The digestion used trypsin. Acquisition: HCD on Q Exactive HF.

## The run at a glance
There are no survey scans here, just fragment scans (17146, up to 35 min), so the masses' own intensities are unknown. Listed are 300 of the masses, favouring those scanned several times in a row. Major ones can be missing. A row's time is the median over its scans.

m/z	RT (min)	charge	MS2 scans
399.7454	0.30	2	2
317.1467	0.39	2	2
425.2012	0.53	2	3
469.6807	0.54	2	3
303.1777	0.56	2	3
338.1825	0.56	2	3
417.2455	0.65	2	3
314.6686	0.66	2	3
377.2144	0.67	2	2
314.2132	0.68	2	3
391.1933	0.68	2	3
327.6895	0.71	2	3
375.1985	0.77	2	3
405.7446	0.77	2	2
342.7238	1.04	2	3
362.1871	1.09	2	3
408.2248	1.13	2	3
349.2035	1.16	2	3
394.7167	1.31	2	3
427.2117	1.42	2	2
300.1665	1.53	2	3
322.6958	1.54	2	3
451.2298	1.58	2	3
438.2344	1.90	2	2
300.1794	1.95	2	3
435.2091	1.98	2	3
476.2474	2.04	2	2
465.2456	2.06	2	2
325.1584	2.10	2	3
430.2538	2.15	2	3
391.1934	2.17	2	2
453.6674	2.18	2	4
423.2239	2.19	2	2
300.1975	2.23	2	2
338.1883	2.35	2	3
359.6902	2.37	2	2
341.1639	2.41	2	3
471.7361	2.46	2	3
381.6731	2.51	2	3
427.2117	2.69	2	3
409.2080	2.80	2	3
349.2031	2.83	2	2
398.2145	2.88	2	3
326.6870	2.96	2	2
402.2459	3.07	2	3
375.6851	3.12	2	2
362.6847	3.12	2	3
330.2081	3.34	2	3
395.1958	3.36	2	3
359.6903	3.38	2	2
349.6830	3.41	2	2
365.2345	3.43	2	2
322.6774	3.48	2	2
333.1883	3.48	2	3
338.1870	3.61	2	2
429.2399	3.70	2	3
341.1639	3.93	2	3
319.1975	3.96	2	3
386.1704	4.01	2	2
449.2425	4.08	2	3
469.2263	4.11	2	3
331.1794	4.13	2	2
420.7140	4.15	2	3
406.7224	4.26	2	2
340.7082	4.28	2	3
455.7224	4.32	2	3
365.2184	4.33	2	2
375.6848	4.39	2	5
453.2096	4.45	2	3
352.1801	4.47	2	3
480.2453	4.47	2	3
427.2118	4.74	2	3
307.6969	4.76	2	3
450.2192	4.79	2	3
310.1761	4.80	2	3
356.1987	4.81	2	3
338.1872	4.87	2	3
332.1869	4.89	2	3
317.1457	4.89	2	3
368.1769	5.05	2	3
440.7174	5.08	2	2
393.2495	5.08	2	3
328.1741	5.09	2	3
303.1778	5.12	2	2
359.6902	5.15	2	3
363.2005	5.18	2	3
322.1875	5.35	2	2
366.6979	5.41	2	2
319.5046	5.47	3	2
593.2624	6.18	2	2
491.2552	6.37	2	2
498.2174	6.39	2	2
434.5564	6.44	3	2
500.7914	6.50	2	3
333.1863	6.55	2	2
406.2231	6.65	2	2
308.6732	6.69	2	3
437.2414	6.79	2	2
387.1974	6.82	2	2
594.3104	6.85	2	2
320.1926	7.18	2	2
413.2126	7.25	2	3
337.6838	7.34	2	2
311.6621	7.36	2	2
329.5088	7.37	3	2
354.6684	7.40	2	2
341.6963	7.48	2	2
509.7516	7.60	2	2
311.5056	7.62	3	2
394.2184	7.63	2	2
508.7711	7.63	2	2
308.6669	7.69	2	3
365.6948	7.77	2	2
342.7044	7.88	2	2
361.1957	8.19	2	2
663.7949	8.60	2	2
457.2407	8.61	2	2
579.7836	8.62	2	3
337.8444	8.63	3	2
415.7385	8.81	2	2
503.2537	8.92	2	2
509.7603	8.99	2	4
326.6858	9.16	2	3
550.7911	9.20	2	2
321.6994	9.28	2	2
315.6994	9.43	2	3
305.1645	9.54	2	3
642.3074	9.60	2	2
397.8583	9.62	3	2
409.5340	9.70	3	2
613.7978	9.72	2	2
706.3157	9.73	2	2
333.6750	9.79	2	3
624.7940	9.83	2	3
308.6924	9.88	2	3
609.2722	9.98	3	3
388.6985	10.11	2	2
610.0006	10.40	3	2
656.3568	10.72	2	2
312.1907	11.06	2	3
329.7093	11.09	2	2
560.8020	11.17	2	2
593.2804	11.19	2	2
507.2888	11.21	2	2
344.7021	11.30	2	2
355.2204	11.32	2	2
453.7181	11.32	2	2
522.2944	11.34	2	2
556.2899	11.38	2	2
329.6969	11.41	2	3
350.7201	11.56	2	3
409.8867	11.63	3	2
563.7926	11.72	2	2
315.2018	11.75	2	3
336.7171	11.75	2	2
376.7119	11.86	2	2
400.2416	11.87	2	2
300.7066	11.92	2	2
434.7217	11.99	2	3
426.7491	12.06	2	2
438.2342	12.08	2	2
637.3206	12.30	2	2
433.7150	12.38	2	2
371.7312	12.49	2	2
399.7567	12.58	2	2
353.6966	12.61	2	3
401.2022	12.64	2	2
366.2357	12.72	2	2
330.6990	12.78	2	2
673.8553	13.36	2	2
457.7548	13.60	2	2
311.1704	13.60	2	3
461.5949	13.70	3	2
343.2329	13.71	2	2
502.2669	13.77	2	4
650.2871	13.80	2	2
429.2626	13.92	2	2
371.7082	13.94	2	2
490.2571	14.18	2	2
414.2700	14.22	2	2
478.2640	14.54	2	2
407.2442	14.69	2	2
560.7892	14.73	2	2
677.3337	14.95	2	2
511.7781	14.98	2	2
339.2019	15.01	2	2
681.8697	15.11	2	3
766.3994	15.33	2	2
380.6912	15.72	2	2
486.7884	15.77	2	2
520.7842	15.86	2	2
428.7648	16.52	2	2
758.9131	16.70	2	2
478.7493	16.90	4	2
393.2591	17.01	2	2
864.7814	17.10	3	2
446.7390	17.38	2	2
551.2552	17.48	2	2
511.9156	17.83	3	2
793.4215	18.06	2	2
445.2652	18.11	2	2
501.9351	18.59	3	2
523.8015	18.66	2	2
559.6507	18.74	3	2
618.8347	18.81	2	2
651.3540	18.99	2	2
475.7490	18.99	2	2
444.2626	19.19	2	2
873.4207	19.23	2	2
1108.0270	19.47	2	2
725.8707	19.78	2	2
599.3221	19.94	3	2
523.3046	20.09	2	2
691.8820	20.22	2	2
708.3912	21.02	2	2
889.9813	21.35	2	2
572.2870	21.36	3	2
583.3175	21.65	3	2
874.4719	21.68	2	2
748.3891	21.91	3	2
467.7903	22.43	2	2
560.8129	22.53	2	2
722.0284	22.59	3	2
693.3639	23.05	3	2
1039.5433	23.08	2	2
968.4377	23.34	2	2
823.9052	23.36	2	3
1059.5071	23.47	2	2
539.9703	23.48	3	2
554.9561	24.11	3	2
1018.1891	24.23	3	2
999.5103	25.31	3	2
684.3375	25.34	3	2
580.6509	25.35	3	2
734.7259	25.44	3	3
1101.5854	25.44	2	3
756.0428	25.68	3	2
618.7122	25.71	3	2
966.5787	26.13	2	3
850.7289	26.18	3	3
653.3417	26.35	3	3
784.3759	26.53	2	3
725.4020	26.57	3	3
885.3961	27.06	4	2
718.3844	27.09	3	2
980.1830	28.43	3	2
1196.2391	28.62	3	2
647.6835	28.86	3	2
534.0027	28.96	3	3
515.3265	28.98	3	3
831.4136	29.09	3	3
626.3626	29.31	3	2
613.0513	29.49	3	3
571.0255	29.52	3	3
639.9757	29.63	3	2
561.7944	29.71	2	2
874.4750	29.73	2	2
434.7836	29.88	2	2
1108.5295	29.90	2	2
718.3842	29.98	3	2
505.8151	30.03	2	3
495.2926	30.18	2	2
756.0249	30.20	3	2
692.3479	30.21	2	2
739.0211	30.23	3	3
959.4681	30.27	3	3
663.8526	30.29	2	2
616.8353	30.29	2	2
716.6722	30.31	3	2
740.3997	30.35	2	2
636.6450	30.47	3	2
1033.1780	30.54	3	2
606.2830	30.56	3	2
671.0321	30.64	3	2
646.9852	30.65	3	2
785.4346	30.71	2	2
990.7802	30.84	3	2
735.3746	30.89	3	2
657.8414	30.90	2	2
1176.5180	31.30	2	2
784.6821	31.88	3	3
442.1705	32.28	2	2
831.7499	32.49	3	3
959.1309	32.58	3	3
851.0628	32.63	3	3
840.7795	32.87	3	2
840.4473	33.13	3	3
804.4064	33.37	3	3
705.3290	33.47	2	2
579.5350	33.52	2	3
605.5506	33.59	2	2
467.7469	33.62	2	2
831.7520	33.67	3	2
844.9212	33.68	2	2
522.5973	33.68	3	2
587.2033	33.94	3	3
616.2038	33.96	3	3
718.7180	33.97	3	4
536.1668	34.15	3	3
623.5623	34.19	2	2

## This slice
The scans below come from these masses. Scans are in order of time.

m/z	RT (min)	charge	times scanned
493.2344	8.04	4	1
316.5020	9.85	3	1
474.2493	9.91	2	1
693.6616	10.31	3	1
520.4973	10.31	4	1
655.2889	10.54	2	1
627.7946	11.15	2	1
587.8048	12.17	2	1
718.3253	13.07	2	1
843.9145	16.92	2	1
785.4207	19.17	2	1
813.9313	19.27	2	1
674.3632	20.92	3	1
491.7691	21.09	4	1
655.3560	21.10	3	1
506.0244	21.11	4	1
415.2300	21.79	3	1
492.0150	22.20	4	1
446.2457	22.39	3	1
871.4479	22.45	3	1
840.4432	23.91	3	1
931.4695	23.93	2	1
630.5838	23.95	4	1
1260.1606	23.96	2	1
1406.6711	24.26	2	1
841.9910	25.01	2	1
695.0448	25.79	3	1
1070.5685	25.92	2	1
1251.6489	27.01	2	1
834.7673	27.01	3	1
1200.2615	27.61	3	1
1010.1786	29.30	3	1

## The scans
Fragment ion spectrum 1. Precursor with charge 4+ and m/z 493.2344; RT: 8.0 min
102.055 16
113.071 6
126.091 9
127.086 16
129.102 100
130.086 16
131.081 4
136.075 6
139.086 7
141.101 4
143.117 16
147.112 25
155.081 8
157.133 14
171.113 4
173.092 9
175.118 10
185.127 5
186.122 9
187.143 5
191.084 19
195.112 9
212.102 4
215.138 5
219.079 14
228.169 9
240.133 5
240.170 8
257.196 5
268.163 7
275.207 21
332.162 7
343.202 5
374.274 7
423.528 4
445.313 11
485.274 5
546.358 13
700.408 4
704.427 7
Ranking:
1) M[+15.9949]ALEGKDDNEM[+15.9949]GTTAVKK, 90%
Labelled peaks:
imm E: 102.055
y(1)-H2O: 129.102
y(1)-NH3: 130.086
y(1): 147.112
b(2)-CH4SO: 155.081
a(2): 191.084
b(2): 219.079
y(2)-H2O: 257.196
b(3)-CH4SO: 268.163
y(2): 275.207
b(3): 332.162
y(3): 374.274
y(4): 445.313
y(5): 546.358
y(7): 704.427

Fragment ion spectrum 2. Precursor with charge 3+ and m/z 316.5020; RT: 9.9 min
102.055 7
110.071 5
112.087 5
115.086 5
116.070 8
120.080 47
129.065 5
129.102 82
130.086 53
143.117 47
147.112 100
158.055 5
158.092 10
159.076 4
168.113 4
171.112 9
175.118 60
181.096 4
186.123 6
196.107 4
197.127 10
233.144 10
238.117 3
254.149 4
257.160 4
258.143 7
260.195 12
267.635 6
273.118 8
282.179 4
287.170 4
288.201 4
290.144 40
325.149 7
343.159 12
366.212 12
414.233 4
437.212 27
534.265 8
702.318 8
Ranking:
1) VKGEPFDR, 95%
Labelled peaks:
imm E: 102.055
imm R-NH3: 112.087
imm F: 120.080
y(1)-NH3: 158.092
y(1): 175.118
y(4)(2+): 267.635
y(2)-NH3: 273.118
y(2): 290.144
b(4): 414.233
y(3): 437.212
y(4): 534.265
y(6)-H2O: 702.318

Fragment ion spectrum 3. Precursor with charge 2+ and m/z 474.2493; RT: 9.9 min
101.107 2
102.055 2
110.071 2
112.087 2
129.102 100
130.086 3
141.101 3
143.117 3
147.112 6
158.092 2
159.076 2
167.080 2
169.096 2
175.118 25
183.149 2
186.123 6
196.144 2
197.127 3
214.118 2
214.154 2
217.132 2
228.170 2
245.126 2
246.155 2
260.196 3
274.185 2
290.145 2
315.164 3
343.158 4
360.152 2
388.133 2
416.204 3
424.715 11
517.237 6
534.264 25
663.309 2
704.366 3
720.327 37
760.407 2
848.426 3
Same neutral mass as scan 2, in a different charge state and at about the same time. The peaks in common include scan 2's y(1), y(2) and y(4).
Ranking:
1) VKGEPFDR, 99%
Labelled peaks:
imm K: 101.107
imm E: 102.055
imm R-NH3: 112.087
y(1)-NH3: 158.092
y(1): 175.118
internal-KG: 186.123
internal-PF-CO: 217.132
b(2): 228.170
internal-PF: 245.126
y(2): 290.145
internal-KGE: 315.164
internal-PFD: 360.152
y(7)-NH3(2+): 416.204
y(7)(2+): 424.715
y(4)-NH3: 517.237
y(4): 534.264
y(5): 663.309
y(6): 720.327
y(7): 848.426

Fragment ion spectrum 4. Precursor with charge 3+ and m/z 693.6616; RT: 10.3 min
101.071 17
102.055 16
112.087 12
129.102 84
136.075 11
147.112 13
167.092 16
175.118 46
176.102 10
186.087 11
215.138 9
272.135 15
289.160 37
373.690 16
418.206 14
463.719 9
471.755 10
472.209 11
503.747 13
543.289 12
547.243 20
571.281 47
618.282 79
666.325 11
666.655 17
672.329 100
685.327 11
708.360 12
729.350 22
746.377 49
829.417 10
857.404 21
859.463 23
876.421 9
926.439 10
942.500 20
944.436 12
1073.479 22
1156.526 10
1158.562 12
Ranking:
1) RDEAVTGQSEM[+15.9949]LKAEENR, 99%
Labelled peaks:
imm Q: 101.071
imm E: 102.055
imm R-NH3: 112.087
y(1): 175.118
internal-GQ: 186.087
b(2): 272.135
y(2): 289.160
y(6)(2+): 373.690
y(3): 418.206
b(9)-H2O(2+): 463.719
y(8)-CH4SO(2+): 471.755
b(4): 472.209
y(8)(2+): 503.747
a(5): 543.289
y(4): 547.243
b(5): 571.281
y(5): 618.282
b(6): 672.329
b(7): 729.350
y(6): 746.377
a(8): 829.417
b(8): 857.404
y(7): 859.463
b(9)-H2O: 926.439
y(8)-CH4SO: 942.500
b(9): 944.436
b(10): 1073.479

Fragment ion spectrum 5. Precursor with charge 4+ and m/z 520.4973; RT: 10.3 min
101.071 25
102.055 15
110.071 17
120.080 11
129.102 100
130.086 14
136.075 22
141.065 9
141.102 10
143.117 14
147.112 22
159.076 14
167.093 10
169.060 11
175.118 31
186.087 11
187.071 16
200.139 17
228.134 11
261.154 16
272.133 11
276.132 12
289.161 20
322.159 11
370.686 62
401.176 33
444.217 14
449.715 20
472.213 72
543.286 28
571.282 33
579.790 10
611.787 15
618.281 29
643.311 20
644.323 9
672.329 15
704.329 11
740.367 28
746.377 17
Same neutral mass as scan 4, at another charge and at about the same time. The peaks in common include scan 4's b(2), b(4), b(5), b(6), y(1), y(2), y(5) and y(6).
Ranking:
1) RDEAVTGQSEM[+15.9949]LKAEENR, 99%
Labelled peaks:
imm Q: 101.071
imm E: 102.055
y(1): 175.118
b(2): 272.133
y(2): 289.161
b(3): 401.176
a(4): 444.217
b(4): 472.213
a(5): 543.286
b(5): 571.282
y(10)-CH4SO(2+): 579.790
y(10)(2+): 611.787
y(5): 618.281
b(6): 672.329
y(12)(2+): 704.329
y(6): 746.377

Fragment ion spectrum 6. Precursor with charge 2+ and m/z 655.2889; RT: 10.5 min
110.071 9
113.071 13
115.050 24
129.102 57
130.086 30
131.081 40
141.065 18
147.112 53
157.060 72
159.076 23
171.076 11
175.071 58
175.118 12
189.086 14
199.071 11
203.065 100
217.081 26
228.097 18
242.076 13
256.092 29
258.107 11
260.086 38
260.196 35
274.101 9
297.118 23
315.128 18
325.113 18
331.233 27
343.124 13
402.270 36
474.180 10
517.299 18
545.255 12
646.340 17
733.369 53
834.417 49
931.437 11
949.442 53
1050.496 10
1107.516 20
Ranking:
1) SDGTDTSEDAALK, 99%
Labelled peaks:
y(1)-H2O: 129.102
y(1)-NH3: 130.086
internal-GT-CO: 131.081
internal-GT-H2O: 141.065
y(1): 147.112
internal-GT: 159.076
internal-TS-H2O: 171.076
a(2): 175.071
internal-TS: 189.086
internal-TD-H2O: 199.071
b(2): 203.065
internal-TD: 217.081
b(3)-H2O: 242.076
internal-DGT-H2O: 256.092
internal-DAA: 258.107
b(3): 260.086
y(2): 260.196
internal-DGT: 274.101
y(3): 331.233
b(4)-H2O: 343.124
y(4): 402.270
y(5): 517.299
y(11)-H2O(2+): 545.255
y(6): 646.340
y(7): 733.369
y(8): 834.417
y(9)-H2O: 931.437
y(9): 949.442
y(10): 1050.496
y(11): 1107.516

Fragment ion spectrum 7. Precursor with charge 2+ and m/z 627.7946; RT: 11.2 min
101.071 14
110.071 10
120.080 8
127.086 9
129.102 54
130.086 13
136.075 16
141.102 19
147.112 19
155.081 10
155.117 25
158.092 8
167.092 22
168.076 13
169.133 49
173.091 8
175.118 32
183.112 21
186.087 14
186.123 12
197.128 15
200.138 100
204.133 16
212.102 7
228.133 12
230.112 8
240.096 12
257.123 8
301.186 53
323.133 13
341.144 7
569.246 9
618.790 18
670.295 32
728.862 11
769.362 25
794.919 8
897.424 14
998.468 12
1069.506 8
Ranking:
1) QGATQVTC[+57.0215]AYR, 99%
Labelled peaks:
a(1): 101.071
imm Y: 136.075
a(2): 158.092
b(2)-H2O: 168.076
y(1): 175.118
b(2): 186.087
internal-GAT-H2O: 212.102
internal-GAT: 230.112
b(3)-NH3: 240.096
b(3): 257.123
b(4)-NH3: 341.144
y(4): 569.246
p-H2O(2+): 618.790
y(5): 670.295
y(6): 769.362
y(7): 897.424
y(8): 998.468
y(9): 1069.506

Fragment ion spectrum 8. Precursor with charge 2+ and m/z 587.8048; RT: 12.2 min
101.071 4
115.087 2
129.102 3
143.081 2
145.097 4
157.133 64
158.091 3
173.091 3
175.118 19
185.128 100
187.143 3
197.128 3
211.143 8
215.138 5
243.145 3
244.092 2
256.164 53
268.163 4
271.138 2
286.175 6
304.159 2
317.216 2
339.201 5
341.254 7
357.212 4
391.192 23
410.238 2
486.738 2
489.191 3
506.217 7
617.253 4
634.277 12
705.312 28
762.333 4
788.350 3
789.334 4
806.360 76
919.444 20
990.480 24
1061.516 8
Ranking:
1) LAAITAQDSER, 99%
Labelled peaks:
imm Q: 101.071
internal-AA-CO: 115.087
internal-AA: 143.081
internal-TA-CO: 145.097
a(2): 157.133
y(1)-NH3: 158.091
internal-TA: 173.091
y(1): 175.118
b(2): 185.128
internal-IT-CO: 187.143
internal-IT-H2O: 197.128
internal-IT: 215.138
internal-QD: 244.092
b(3): 256.164
internal-AIT-H2O: 268.163
internal-AIT: 286.175
y(2): 304.159
internal-AAIT: 357.212
y(3): 391.192
y(9)-H2O(2+): 486.738
y(4)-NH3: 489.191
y(4): 506.217
y(5)-NH3: 617.253
y(5): 634.277
y(6): 705.312
y(7)-H2O: 788.350
y(7)-NH3: 789.334
y(7): 806.360
y(8): 919.444
y(9): 990.480
y(10): 1061.516

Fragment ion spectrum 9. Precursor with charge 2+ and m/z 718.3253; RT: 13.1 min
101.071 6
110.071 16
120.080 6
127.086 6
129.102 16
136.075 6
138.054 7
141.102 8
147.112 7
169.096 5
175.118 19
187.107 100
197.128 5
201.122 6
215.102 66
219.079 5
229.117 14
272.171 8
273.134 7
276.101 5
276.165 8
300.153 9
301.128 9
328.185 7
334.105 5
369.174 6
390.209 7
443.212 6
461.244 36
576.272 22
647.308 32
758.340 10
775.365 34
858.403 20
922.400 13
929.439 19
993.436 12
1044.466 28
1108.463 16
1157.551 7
Ranking:
1) DVLDAM[+15.9949]QADANTR, 99%
Labelled peaks:
imm Q: 101.071
y(1): 175.118
a(2): 187.107
internal-LD-CO: 201.122
b(2): 215.102
internal-AM[+15.9949]: 219.079
internal-LD: 229.117
internal-M[+15.9949]Q: 276.101
y(2): 276.165
internal-LDA: 300.153
b(3): 328.185
internal-DAM[+15.9949]: 334.105
y(3): 390.209
b(4): 443.212
y(4): 461.244
y(5): 576.272
y(6): 647.308
y(7)-NH3: 758.340
y(7): 775.365
y(8)-CH4SO: 858.403
y(8): 922.400
y(9)-CH4SO: 929.439
y(9): 993.436
y(10)-CH4SO: 1044.466
y(10): 1108.463
y(11)-CH4SO: 1157.551

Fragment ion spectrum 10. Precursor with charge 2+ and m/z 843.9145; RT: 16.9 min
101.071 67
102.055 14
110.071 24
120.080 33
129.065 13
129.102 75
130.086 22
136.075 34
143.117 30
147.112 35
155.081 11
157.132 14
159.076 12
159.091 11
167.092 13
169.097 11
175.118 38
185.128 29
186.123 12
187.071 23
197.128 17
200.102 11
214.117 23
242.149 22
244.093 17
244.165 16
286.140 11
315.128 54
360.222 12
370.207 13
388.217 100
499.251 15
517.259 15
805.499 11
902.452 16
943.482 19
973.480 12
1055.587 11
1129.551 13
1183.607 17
Ranking:
1) ADQIQWANQIEPGSK with an M+2 precursor, 80%
2) ADQIQ[+0.9840]WANQIEPGSK with an M+1 precursor, 10%
Labelled peaks (top candidate):
imm Q: 101.071
imm E: 102.055
y(1)-H2O: 129.102
y(1)-NH3: 130.086
y(1): 147.112
a(2): 159.076
imm W: 159.091
b(2): 187.071
b(3): 315.128
y(4)-H2O: 370.207
y(4): 388.217
y(5)-H2O: 499.251
y(5): 517.259
y(9): 943.482
y(10): 1129.551

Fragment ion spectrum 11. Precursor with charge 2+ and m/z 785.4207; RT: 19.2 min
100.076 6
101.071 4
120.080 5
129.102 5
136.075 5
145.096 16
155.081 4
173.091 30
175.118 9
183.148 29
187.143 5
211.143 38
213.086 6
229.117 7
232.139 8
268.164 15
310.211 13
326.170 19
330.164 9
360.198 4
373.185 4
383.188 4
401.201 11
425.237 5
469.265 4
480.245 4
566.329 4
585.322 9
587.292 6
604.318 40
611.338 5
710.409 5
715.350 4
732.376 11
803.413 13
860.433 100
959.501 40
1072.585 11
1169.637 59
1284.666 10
Ranking:
1) ATIDPLVGAQPFQGR, 99%
Labelled peaks:
imm Q: 101.071
imm F: 120.080
a(2): 145.096
b(2)-H2O: 155.081
b(2): 173.091
y(1): 175.118
internal-PL-CO: 183.148
internal-PL: 211.143
internal-DP: 213.086
internal-ID: 229.117
y(2): 232.139
b(3)-H2O: 268.164
internal-PLV: 310.211
internal-IDP: 326.170
internal-TID: 330.164
y(3): 360.198
internal-QPF: 373.185
b(4)-H2O: 383.188
b(4): 401.201
internal-DPLV: 425.237
b(5)-H2O: 480.245
internal-PLVGAQ: 566.329
y(11)(2+): 585.322
y(5)-NH3: 587.292
y(5): 604.318
b(6): 611.338
b(7): 710.409
y(6)-NH3: 715.350
y(6): 732.376
y(7): 803.413
y(8): 860.433
y(9): 959.501
y(10): 1072.585
y(11): 1169.637
y(12): 1284.666

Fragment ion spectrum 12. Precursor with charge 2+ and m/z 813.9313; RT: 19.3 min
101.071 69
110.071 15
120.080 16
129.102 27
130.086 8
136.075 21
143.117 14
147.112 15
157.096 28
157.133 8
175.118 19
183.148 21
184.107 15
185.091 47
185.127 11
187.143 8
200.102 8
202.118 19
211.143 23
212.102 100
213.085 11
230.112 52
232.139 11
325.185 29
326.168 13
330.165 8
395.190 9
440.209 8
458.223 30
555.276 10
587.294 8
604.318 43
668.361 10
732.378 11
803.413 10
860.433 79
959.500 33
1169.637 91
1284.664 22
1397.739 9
Compared with scan 11, this peptide measures about 57.02 Da heavier. Shared peaks include scan 11's y(2), y(5), y(6), y(7), y(8), y(9), y(11) and y(12). Shifted by that mass: that scan's b(2) to 230.112, b(4) to 458.223, b(6) to 668.361.
Ranking:
1) [+57.0215]-ATIDPLVGAQPFQGR, 70%
2) something unlisted, 30%
Labelled peaks:
a(1): 101.071
imm F: 120.080
internal-VG-CO: 129.102
internal-VG: 157.096
y(1): 175.118
internal-PL-CO: 183.148
internal-DP-CO: 185.091
internal-AQ: 200.102
a(2): 202.118
internal-PL: 211.143
b(2)-H2O: 212.102
internal-DP: 213.085
b(2): 230.112
y(2): 232.139
b(3)-H2O: 325.185
internal-IDP: 326.168
internal-TID: 330.165
b(4)-H2O: 440.209
b(4): 458.223
b(5): 555.276
y(5)-NH3: 587.294
y(5): 604.318
b(6): 668.361
y(6): 732.378
y(7): 803.413
y(8): 860.433
y(9): 959.500
y(11): 1169.637
y(12): 1284.664
y(13): 1397.739

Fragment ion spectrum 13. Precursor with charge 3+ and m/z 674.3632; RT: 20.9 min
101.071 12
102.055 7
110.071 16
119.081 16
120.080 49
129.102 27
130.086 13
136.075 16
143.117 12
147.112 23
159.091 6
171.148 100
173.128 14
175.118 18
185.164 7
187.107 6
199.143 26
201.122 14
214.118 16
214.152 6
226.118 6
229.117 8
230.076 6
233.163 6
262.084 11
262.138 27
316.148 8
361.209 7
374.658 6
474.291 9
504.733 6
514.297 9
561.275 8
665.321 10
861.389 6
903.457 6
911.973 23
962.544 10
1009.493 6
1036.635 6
Ranking:
1) VVSGGTHNH[+57.0215]LFLLDLVDK, 20%
2) VVSGGTH[+57.0215]NHLFLLDLVDK, 20%
3) something unlisted, 60%
Labelled peaks (top candidate):
imm H: 110.071
imm F: 120.080
y(1)-H2O: 129.102
y(1)-NH3: 130.086
y(1): 147.112
a(2): 171.148
internal-VS: 187.107
b(2): 199.143
internal-LD-CO: 201.122
internal-LD: 229.117
y(2): 262.138
y(3): 361.209
y(4): 474.291
y(16)-NH3(2+): 903.457
y(16)(2+): 911.973
y(8): 962.544

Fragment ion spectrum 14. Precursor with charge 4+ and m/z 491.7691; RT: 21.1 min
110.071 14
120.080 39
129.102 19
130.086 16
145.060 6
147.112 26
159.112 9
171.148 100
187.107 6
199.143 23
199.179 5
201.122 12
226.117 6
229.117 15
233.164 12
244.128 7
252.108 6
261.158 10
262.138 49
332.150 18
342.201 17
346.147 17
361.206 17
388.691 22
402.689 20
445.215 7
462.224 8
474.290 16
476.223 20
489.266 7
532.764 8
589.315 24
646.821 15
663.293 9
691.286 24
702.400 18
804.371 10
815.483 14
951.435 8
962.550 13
Ranking:
1) VVSGGTHNHLFLLDLVDK, 99%
Labelled peaks:
imm H: 110.071
imm F: 120.080
y(1)-H2O: 129.102
y(1)-NH3: 130.086
internal-SG: 145.060
y(1): 147.112
internal-VS-CO: 159.112
a(2): 171.148
internal-VS: 187.107
b(2): 199.143
internal-LD-CO: 201.122
internal-LD: 229.117
internal-LF-CO: 233.164
y(2)-H2O: 244.128
internal-HN: 252.108
internal-LF: 261.158
y(2): 262.138
internal-LLD: 342.201
y(3): 361.206
b(9)(2+): 445.215
y(4): 474.290
internal-FLLD: 489.266
y(5): 589.315
y(6): 702.400
y(7): 815.483
y(8): 962.550

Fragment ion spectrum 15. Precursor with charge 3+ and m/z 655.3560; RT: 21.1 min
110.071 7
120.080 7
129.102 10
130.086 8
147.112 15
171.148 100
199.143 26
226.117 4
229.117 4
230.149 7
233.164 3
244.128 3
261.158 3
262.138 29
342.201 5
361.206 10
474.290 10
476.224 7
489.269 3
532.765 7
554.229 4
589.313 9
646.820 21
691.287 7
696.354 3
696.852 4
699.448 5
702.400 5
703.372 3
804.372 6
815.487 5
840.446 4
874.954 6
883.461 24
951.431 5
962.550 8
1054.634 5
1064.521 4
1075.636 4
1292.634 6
The same neutral mass as scan 14, in a different charge state and at about the same time. Shared peaks include scan 14's y(1), y(2), y(3), y(4), y(5), y(6), y(7) and y(8).
Ranking:
1) VVSGGTHNHLFLLDLVDK, 99%
Labelled peaks:
imm H: 110.071
imm F: 120.080
y(1)-H2O: 129.102
y(1)-NH3: 130.086
y(1): 147.112
a(2): 171.148
b(2): 199.143
internal-LD: 229.117
internal-LF-CO: 233.164
y(2)-H2O: 244.128
internal-LF: 261.158
y(2): 262.138
internal-LLD: 342.201
y(3): 361.206
y(4): 474.290
internal-FLLD: 489.269
y(5): 589.313
y(6): 702.400
y(7): 815.487
y(16)-NH3(2+): 874.954
y(16)(2+): 883.461
y(8): 962.550
y(9): 1075.636

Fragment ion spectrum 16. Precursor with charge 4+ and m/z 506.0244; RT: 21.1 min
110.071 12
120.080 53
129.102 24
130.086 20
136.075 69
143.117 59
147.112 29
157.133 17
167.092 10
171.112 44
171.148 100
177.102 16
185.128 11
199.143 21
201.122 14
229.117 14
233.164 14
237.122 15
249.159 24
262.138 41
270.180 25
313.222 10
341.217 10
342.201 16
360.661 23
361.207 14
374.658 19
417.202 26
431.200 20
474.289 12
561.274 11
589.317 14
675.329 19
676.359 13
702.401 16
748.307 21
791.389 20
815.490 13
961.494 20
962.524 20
Ranking:
1) VVSGGTHNH[+57.0215]LFLLDLVDK, 30%
2) VVSGGTH[+57.0215]NHLFLLDLVDK, 30%
3) [+57.0215]-VVSGGTHNHLFLLDLVDK, 5%
4) something unlisted, 35%
Labelled peaks (top candidate):
imm H: 110.071
imm F: 120.080
y(1)-H2O: 129.102
y(1)-NH3: 130.086
y(1): 147.112
a(2): 171.148
b(2): 199.143
y(2): 262.138
internal-LLD: 342.201
y(3): 361.207
y(4): 474.289
y(5): 589.317
y(6): 702.401
y(7): 815.490

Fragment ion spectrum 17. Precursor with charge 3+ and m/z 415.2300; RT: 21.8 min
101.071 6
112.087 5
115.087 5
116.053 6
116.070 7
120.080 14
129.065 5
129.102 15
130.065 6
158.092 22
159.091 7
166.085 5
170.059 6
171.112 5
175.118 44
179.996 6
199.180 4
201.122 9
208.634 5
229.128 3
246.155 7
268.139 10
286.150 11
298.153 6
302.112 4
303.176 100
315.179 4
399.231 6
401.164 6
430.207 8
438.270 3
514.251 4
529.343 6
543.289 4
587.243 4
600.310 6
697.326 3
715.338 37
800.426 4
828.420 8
Ranking:
1) KWDLGDILGAR, 99%
Labelled peaks:
internal-GA-CO: 101.071
imm R-NH3: 112.087
internal-GA: 129.065
b(2)(2+): 158.092
imm W: 159.091
internal-LG: 171.112
y(1): 175.118
y(4)(2+): 208.634
y(2)-NH3: 229.128
y(2): 246.155
y(3)-NH3: 286.150
b(2)-NH3: 298.153
internal-WD: 302.112
y(3): 303.176
b(2): 315.179
y(4)-NH3: 399.231
internal-DLGD: 401.164
b(3): 430.207
y(5): 529.343
b(4): 543.289
b(5): 600.310
b(6)-H2O: 697.326
b(6): 715.338
a(7): 800.426
b(7): 828.420

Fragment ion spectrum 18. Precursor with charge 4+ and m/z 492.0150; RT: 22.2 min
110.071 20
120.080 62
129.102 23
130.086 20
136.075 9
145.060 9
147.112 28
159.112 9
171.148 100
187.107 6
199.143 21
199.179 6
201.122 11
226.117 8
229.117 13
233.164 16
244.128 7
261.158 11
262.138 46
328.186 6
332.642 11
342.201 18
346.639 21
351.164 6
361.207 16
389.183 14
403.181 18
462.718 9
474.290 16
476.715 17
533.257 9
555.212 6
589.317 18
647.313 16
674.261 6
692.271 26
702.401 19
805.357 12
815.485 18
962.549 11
Against scan 14, the neutral mass is about 0.98 Da heavier. Recurring here: scan 14's y(1), y(2), y(3), y(4), y(5), y(6), y(7) and y(8).
Ranking:
1) VVSGGTHN[+0.9840]HLFLLDLVDK, 85%
2) something unlisted, 15%
Labelled peaks:
imm H: 110.071
imm F: 120.080
y(1)-H2O: 129.102
y(1)-NH3: 130.086
internal-SG: 145.060
y(1): 147.112
internal-VS-CO: 159.112
a(2): 171.148
internal-VS: 187.107
b(2): 199.143
internal-LD-CO: 201.122
internal-LD: 229.117
internal-LF-CO: 233.164
y(2)-H2O: 244.128
internal-LF: 261.158
y(2): 262.138
internal-DLV: 328.186
internal-LLD: 342.201
y(3): 361.207
y(4): 474.290
y(5): 589.317
y(6): 702.401
y(7): 815.485
y(8): 962.549

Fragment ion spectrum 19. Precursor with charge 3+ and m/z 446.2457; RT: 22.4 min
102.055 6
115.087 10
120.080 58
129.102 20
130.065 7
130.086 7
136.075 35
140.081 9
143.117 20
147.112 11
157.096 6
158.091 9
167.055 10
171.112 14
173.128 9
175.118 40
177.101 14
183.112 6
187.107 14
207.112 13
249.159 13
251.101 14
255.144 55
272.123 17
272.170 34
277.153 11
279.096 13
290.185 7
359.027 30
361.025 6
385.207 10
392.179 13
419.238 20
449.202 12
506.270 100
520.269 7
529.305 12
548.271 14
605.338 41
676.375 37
Ranking:
1) IGVDYLAVSFPR, 99%
Labelled peaks:
imm F: 120.080
internal-GV-CO: 129.102
imm Y: 136.075
a(2): 143.117
internal-GV: 157.096
y(1)-NH3: 158.091
b(2): 171.112
y(1): 175.118
internal-VS: 187.107
internal-YL-CO: 249.159
internal-DY-CO: 251.101
y(2)-NH3: 255.144
internal-GVD: 272.123
y(2): 272.170
internal-YL: 277.153
internal-DY: 279.096
b(4): 385.207
internal-DYL: 392.179
y(3): 419.238
y(4): 506.270
b(5): 548.271
y(5): 605.338
y(6): 676.375

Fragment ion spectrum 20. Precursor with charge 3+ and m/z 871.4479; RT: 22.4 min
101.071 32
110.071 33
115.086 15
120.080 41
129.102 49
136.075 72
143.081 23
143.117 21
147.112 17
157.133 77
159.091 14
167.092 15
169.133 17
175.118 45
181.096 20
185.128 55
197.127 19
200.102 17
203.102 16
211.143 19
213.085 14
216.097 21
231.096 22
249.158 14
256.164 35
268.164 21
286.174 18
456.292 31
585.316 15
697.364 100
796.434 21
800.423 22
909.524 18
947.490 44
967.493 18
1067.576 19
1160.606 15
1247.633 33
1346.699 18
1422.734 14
Ranking:
1) AALYQQAEAQLDKDSALVPVYYR, 90%
Labelled peaks:
imm Q: 101.071
a(2): 115.086
imm Y: 136.075
b(2): 143.081
y(1): 175.118
b(3): 256.164
y(5): 697.364
y(6): 796.434
y(7): 909.524
y(9): 1067.576
Likely interfering peptide: ALTEQANTLWHVSNVFTNEPALR [z=3] - b(2) 185.128, b(3) 286.174, y(4) 456.292, y(7) 800.423, y(8) 947.490, y(10) 1160.606, y(11) 1247.633, y(12) 1346.699

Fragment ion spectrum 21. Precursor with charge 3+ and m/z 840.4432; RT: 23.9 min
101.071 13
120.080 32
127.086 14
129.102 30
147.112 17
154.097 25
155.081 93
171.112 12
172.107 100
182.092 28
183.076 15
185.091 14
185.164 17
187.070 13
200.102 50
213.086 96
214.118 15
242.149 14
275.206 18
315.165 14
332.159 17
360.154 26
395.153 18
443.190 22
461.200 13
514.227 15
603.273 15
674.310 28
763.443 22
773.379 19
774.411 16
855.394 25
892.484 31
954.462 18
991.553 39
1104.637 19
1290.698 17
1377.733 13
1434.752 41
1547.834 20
Ranking:
1) QAPDFTAAAVLGSGEIVENFNLKK, 90%
Labelled peaks:
a(1): 101.071
imm F: 120.080
y(1)-H2O: 129.102
y(1): 147.112
internal-AV: 171.112
a(2): 172.107
b(2)-H2O: 182.092
b(2)-NH3: 183.076
internal-PD-CO: 185.091
internal-GE: 187.070
b(2): 200.102
internal-PD: 213.086
internal-AAA: 214.118
internal-AAV: 242.149
y(2): 275.206
internal-TAAA: 315.165
internal-PDF: 360.154
b(4)-NH3: 395.153
internal-PDFT: 461.200
internal-PDFTAA: 603.273
y(6): 763.443
b(9)-H2O: 855.394
y(7): 892.484
b(10)-H2O: 954.462
y(8): 991.553
y(9): 1104.637
y(11): 1290.698
y(12): 1377.733
y(13): 1434.752
y(14): 1547.834

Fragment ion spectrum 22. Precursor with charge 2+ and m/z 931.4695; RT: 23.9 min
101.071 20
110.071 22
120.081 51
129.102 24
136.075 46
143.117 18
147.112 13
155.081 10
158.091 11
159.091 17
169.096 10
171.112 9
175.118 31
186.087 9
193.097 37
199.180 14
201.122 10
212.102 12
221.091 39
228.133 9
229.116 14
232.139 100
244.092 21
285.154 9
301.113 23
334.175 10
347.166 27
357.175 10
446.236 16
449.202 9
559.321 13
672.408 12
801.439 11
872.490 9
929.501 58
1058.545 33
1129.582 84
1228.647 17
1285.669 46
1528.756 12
Ranking:
1) GYIDQGVAEGAELLVDGR, 99%
Labelled peaks:
imm Q: 101.071
imm Y: 136.075
internal-VA-CO: 143.117
y(1)-NH3: 158.091
internal-VA: 171.112
y(1): 175.118
internal-QG: 186.087
a(2): 193.097
internal-ID-CO: 201.122
b(2): 221.091
internal-GVA: 228.133
internal-ID: 229.116
y(2): 232.139
internal-DQ: 244.092
internal-QGV: 285.154
internal-DQG: 301.113
b(3): 334.175
y(3): 347.166
internal-IDQ: 357.175
y(4): 446.236
b(4): 449.202
y(5): 559.321
y(6): 672.408
y(7): 801.439
y(8): 872.490
y(9): 929.501
y(10): 1058.545
y(11): 1129.582
y(12): 1228.647
y(13): 1285.669
y(15): 1528.756

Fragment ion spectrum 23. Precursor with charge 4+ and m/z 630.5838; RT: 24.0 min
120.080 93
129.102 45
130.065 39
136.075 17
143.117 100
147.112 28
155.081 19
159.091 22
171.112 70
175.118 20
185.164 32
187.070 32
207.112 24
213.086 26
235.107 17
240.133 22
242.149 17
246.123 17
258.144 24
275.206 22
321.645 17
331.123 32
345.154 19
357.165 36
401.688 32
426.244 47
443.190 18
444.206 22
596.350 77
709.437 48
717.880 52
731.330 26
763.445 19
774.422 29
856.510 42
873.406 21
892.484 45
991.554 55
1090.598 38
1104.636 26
The same neutral mass as scan 21, at another charge and at about the same time. Recurring here: that scan's y(1), y(2), y(6), y(7), y(8) and y(9).
Ranking:
1) QAPDFTAAAVLGSGEIVENFNLKK, 90%
Labelled peaks:
imm F: 120.080
y(1)-H2O: 129.102
y(1): 147.112
internal-LGS-H2O: 240.133
internal-AAV: 242.149
internal-LGS: 258.144
y(2): 275.206
internal-GSGE: 331.123
y(13)(2+): 717.880
b(7): 731.330
y(6): 763.445
y(14)(2+): 774.422
b(9): 873.406
y(7): 892.484
y(8): 991.554
y(9): 1104.636

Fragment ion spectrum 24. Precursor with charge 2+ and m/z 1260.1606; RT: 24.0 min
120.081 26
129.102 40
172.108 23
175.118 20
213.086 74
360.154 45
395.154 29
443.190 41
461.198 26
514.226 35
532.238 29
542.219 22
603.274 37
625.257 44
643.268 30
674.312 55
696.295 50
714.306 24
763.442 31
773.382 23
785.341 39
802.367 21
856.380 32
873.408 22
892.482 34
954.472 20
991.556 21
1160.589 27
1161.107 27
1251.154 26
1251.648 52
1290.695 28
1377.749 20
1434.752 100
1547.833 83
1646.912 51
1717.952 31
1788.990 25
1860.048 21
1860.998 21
The same neutral mass as scan 23, at another charge and at about the same time. Recurring here: scan 23's b(9), y(6), y(7) and y(8).
Ranking:
1) QAPDFTAAAVLGSGEIVENFNLKK, 90%
Labelled peaks:
imm F: 120.081
y(1)-H2O: 129.102
a(2): 172.108
internal-PD: 213.086
internal-PDF: 360.154
b(4)-NH3: 395.154
internal-PDFTA: 532.238
b(5)-NH3: 542.219
internal-PDFTAA: 603.274
b(6)-NH3: 643.268
b(7)-NH3: 714.306
y(6): 763.442
b(8)-NH3: 785.341
b(8): 802.367
b(9)-NH3: 856.380
b(9): 873.408
y(7): 892.482
b(10)-H2O: 954.472
y(8): 991.556
p-H2O(2+): 1251.154
p-NH3(2+): 1251.648
y(11): 1290.695
y(12): 1377.749
y(13): 1434.752
y(14): 1547.833
y(15): 1646.912
y(16): 1717.952
y(17): 1788.990
y(18): 1860.048

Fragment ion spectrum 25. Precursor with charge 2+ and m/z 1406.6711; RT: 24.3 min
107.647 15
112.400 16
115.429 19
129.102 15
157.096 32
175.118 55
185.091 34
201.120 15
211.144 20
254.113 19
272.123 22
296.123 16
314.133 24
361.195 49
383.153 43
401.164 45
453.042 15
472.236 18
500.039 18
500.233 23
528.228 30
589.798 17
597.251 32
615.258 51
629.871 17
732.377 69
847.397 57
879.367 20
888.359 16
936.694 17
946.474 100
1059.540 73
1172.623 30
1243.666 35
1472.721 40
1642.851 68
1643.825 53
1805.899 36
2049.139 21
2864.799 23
Ranking:
1) SPSEVDYTQYGIDNALIVDNTGVWR, 99%
Labelled peaks:
a(2): 157.096
y(1): 175.118
b(2): 185.091
b(3)-H2O: 254.113
b(3): 272.123
internal-PSE-H2O: 296.123
internal-PSE: 314.133
y(2): 361.195
b(4)-H2O: 383.153
b(4): 401.164
a(5): 472.236
b(5): 500.233
internal-PSEVD: 528.228
b(6)-H2O: 597.251
b(6): 615.258
y(6): 732.377
y(7): 847.397
b(8): 879.367
y(8): 946.474
y(9): 1059.540
y(10): 1172.623
y(11): 1243.666
y(13): 1472.721
y(15): 1642.851
y(16): 1805.899

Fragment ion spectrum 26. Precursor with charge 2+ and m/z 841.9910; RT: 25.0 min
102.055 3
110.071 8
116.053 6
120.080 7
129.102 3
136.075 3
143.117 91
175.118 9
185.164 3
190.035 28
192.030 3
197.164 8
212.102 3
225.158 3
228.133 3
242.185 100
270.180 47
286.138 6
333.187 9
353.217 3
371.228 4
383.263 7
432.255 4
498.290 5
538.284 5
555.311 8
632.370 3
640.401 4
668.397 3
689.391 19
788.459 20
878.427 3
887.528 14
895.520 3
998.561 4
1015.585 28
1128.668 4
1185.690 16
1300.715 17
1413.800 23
Ranking:
1) [+57.0215]-LVLDGIQVVGSLVGTR, 60%
2) something unlisted, 40%
Labelled peaks:
a(1): 143.117
y(1): 175.118
internal-QV: 228.133
a(2): 242.185
b(2): 270.180
internal-LDG: 286.138
y(3): 333.187
internal-LVGT: 371.228
b(3): 383.263
y(4): 432.255
b(4): 498.290
b(5): 555.311
y(6): 632.370
a(6): 640.401
b(6): 668.397
y(7): 689.391
y(8): 788.459
y(9): 887.528
b(8): 895.520
y(10)-NH3: 998.561
y(10): 1015.585
y(11): 1128.668
y(12): 1185.690
y(13): 1300.715
y(14): 1413.800

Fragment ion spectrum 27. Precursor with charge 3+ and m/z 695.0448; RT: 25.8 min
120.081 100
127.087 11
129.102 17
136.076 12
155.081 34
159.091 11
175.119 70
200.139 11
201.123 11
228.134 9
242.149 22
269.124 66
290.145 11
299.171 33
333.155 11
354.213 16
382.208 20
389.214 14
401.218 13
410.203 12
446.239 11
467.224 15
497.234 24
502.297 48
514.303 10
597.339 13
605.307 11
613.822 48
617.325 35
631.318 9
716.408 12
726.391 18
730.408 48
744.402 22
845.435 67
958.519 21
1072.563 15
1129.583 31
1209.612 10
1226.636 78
Ranking:
1) IQGIGAGFIPGNLDLDLVDR, 99%
Labelled peaks:
imm F: 120.081
internal-PG-CO: 127.087
internal-PG: 155.081
y(1): 175.119
internal-NL-CO: 200.139
internal-NL: 228.134
b(2): 242.149
internal-PGN: 269.124
y(2): 290.145
b(3): 299.171
internal-GAGF: 333.155
internal-IPGN: 382.208
y(3): 389.214
internal-PGNLD: 497.234
y(4): 502.297
b(7): 597.339
y(11)-NH3(2+): 605.307
y(11)(2+): 613.822
y(5): 617.325
a(8): 716.408
b(8)-H2O: 726.391
y(6): 730.408
b(8): 744.402
y(7): 845.435
y(8): 958.519
y(9): 1072.563
y(10): 1129.583
y(11)-NH3: 1209.612
y(11): 1226.636

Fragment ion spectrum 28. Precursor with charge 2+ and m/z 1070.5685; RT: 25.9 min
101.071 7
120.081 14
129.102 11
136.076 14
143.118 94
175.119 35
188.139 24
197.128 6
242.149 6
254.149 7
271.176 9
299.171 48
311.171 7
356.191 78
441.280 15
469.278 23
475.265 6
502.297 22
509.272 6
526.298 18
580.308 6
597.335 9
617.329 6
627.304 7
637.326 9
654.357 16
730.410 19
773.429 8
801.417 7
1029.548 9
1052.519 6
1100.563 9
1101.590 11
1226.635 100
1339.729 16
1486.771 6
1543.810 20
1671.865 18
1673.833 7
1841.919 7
Compared with scan 27, the neutral mass is about 57.01 Da heavier. Recurring here: that scan's y(1), y(4), y(5), y(6) and y(11). Shifted by that mass: scan 27's b(7) to 654.357, b(8) to 801.417.
Ranking:
1) [+57.0215]-IQGIGAGFIPGNLDLDLVDR, 65%
2) something unlisted, 35%
Labelled peaks:
imm Q: 101.071
imm F: 120.081
a(1): 143.118
y(1): 175.119
internal-IGA: 242.149
a(2): 271.176
b(2): 299.171
b(3): 356.191
a(4): 441.280
b(4): 469.278
y(4): 502.297
b(5)-NH3: 509.272
b(5): 526.298
b(6)-NH3: 580.308
b(6): 597.335
y(5): 617.329
b(7)-NH3: 637.326
b(7): 654.357
y(6): 730.410
a(8): 773.429
b(8): 801.417
y(11): 1226.635
y(12): 1339.729
y(13): 1486.771
y(14): 1543.810
y(16): 1671.865

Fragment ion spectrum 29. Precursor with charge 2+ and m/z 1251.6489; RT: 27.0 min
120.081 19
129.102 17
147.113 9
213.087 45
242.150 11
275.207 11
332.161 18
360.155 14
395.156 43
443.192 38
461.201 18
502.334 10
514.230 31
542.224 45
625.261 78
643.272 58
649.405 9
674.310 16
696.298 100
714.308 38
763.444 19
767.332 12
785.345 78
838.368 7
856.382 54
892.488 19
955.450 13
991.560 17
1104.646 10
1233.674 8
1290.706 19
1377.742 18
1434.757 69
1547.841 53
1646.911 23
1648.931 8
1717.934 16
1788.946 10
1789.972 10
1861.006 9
Relative to scan 23, this peptide measures about 17.02 Da lighter. Recurring here: scan 23's y(1), y(2), y(6), y(7), y(8) and y(9). Shifted by that mass: that scan's b(7) to 714.308, b(9) to 856.382.
Ranking:
1) [-17.0265]-QAPDFTAAAVLGSGEIVENFNLKK, 99%
Labelled peaks:
imm F: 120.081
y(1)-H2O: 129.102
y(1): 147.113
internal-PD: 213.087
internal-AAV: 242.150
y(2): 275.207
internal-PDF: 360.155
b(4): 395.156
internal-PDFT: 461.201
y(4): 502.334
a(5): 514.230
b(5): 542.224
b(6)-H2O: 625.261
b(6): 643.272
y(5): 649.405
b(7)-H2O: 696.298
b(7): 714.308
y(6): 763.444
b(8)-H2O: 767.332
b(8): 785.345
b(9)-H2O: 838.368
b(9): 856.382
y(7): 892.488
b(10): 955.450
y(8): 991.560
y(9): 1104.646
y(10): 1233.674
y(11): 1290.706
y(12): 1377.742
y(13): 1434.757
y(14): 1547.841
y(15): 1646.911
y(16): 1717.934

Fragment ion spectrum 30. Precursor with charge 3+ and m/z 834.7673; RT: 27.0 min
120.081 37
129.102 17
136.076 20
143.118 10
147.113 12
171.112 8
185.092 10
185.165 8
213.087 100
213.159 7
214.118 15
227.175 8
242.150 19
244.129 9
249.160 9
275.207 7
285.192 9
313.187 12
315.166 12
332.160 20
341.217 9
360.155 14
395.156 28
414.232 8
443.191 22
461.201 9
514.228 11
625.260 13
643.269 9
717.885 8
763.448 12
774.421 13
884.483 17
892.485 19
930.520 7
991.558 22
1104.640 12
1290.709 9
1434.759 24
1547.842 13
The same neutral mass as scan 29, in a different charge state and at about the same time. Recurring here: that scan's y(2), y(6), y(7), y(8), y(9), y(11), y(13) and y(14).
Ranking:
1) [-17.0265]-QAPDFTAAAVLGSGEIVENFNLKK, 90%
Labelled peaks:
imm F: 120.081
y(1)-H2O: 129.102
y(1): 147.113
internal-AAA: 214.118
internal-AAV: 242.150
internal-TAA: 244.129
y(2): 275.207
internal-AAAV: 313.187
internal-TAAA: 315.166
internal-AVLG: 341.217
internal-PDF: 360.155
b(4): 395.156
internal-PDFT: 461.201
b(6)-H2O: 625.260
b(6): 643.269
y(13)(2+): 717.885
y(6): 763.448
y(14)(2+): 774.421
y(7): 892.485
y(18)(2+): 930.520
y(8): 991.558
y(9): 1104.640
y(11): 1290.709
y(13): 1434.759
y(14): 1547.842

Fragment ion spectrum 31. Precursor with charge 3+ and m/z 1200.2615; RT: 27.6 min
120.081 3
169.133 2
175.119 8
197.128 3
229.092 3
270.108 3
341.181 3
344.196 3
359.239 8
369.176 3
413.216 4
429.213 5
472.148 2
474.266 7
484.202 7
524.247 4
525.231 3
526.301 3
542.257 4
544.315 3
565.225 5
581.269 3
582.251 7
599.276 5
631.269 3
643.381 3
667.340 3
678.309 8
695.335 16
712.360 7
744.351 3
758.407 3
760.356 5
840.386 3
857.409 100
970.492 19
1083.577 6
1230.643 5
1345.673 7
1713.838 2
Ranking:
1) EANNLGIPVFSIVDTNSNPDGVDFIIPGNDDAIR, 90%
Labelled peaks:
imm F: 120.081
internal-PV-CO: 169.133
y(1): 175.119
internal-PV: 197.128
internal-NN: 229.092
internal-PDG: 270.108
internal-PVF: 344.196
y(3): 359.239
internal-PDGV: 369.176
internal-ANNL: 413.216
y(8)(2+): 429.213
y(4): 474.266
internal-PDGVD: 484.202
b(5)-H2O: 524.247
b(5)-NH3: 525.231
b(5): 542.257
internal-PVFSI: 544.315
b(6)-H2O: 581.269
b(6)-NH3: 582.251
b(6): 599.276
internal-PDGVDF: 631.269
internal-PVFSIV: 643.381
b(7)-NH3: 695.335
b(7): 712.360
y(7): 760.356
y(8)-NH3: 840.386
y(8): 857.409
y(9): 970.492
y(10): 1083.577
y(11): 1230.643
y(12): 1345.673
y(16): 1713.838

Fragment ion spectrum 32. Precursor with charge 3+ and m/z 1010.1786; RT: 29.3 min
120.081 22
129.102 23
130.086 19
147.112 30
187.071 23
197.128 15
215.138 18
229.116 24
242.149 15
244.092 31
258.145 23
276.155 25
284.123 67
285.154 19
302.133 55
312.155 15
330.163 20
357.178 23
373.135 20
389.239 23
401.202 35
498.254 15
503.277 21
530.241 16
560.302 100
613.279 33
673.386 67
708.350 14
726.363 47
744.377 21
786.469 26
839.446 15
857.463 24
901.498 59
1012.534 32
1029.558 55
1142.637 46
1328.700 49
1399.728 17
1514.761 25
Ranking:
1) DSVVETLLAQDETLDAGEIQDILGNLEK, 99%
Labelled peaks:
y(1)-H2O: 129.102
y(1)-NH3: 130.086
y(1): 147.112
internal-DA: 187.071
internal-TL-H2O: 197.128
internal-TL: 215.138
internal-VE: 229.116
internal-IQ: 242.149
internal-QD: 244.092
y(2)-H2O: 258.145
y(2): 276.155
b(3)-H2O: 284.123
internal-LGN: 285.154
b(3): 302.133
internal-VET-H2O: 312.155
internal-VET: 330.163
internal-IQD: 357.178
internal-QDE: 373.135
y(3): 389.239
b(4): 401.202
y(4): 503.277
b(5): 530.241
y(5): 560.302
b(6)-H2O: 613.279
y(6): 673.386
b(7)-H2O: 726.363
b(7): 744.377
y(7): 786.469
b(8)-H2O: 839.446
b(8): 857.463
y(8): 901.498
y(9)-NH3: 1012.534
y(9): 1029.558
y(10): 1142.637
y(12): 1328.700
y(13): 1399.728
b(14): 1514.761

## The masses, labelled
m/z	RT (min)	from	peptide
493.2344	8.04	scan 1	M[+15.9949]ALEGKDDNEM[+15.9949]GTTAVKK
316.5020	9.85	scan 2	VKGEPFDR
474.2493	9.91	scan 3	VKGEPFDR
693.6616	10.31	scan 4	RDEAVTGQSEM[+15.9949]LKAEENR
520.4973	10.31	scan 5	RDEAVTGQSEM[+15.9949]LKAEENR
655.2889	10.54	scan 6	SDGTDTSEDAALK
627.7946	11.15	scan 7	QGATQVTC[+57.0215]AYR
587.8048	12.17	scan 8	LAAITAQDSER
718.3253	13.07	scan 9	DVLDAM[+15.9949]QADANTR
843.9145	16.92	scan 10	ADQIQWANQIEPGSK with an M+2 precursor (uncertain)
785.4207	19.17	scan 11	ATIDPLVGAQPFQGR
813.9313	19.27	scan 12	[+57.0215]-ATIDPLVGAQPFQGR (uncertain)
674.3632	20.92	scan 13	VVSGGTHNH[+57.0215]LFLLDLVDK (only a guess)
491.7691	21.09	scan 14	VVSGGTHNHLFLLDLVDK
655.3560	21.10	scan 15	VVSGGTHNHLFLLDLVDK
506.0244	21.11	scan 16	VVSGGTHNH[+57.0215]LFLLDLVDK (only a guess)
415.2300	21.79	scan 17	KWDLGDILGAR
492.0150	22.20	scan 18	VVSGGTHN[+0.9840]HLFLLDLVDK
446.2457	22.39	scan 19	IGVDYLAVSFPR
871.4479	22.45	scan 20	AALYQQAEAQLDKDSALVPVYYR
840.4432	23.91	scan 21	QAPDFTAAAVLGSGEIVENFNLKK
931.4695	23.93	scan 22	GYIDQGVAEGAELLVDGR
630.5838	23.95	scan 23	QAPDFTAAAVLGSGEIVENFNLKK
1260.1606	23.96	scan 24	QAPDFTAAAVLGSGEIVENFNLKK
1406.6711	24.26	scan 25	SPSEVDYTQYGIDNALIVDNTGVWR
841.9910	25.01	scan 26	[+57.0215]-LVLDGIQVVGSLVGTR (uncertain)
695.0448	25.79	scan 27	IQGIGAGFIPGNLDLDLVDR
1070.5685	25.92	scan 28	[+57.0215]-IQGIGAGFIPGNLDLDLVDR (uncertain)
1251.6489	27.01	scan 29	[-17.0265]-QAPDFTAAAVLGSGEIVENFNLKK
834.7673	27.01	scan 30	[-17.0265]-QAPDFTAAAVLGSGEIVENFNLKK
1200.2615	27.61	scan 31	EANNLGIPVFSIVDTNSNPDGVDFIIPGNDDAIR
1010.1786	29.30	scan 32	DSVVETLLAQDETLDAGEIQDILGNLEK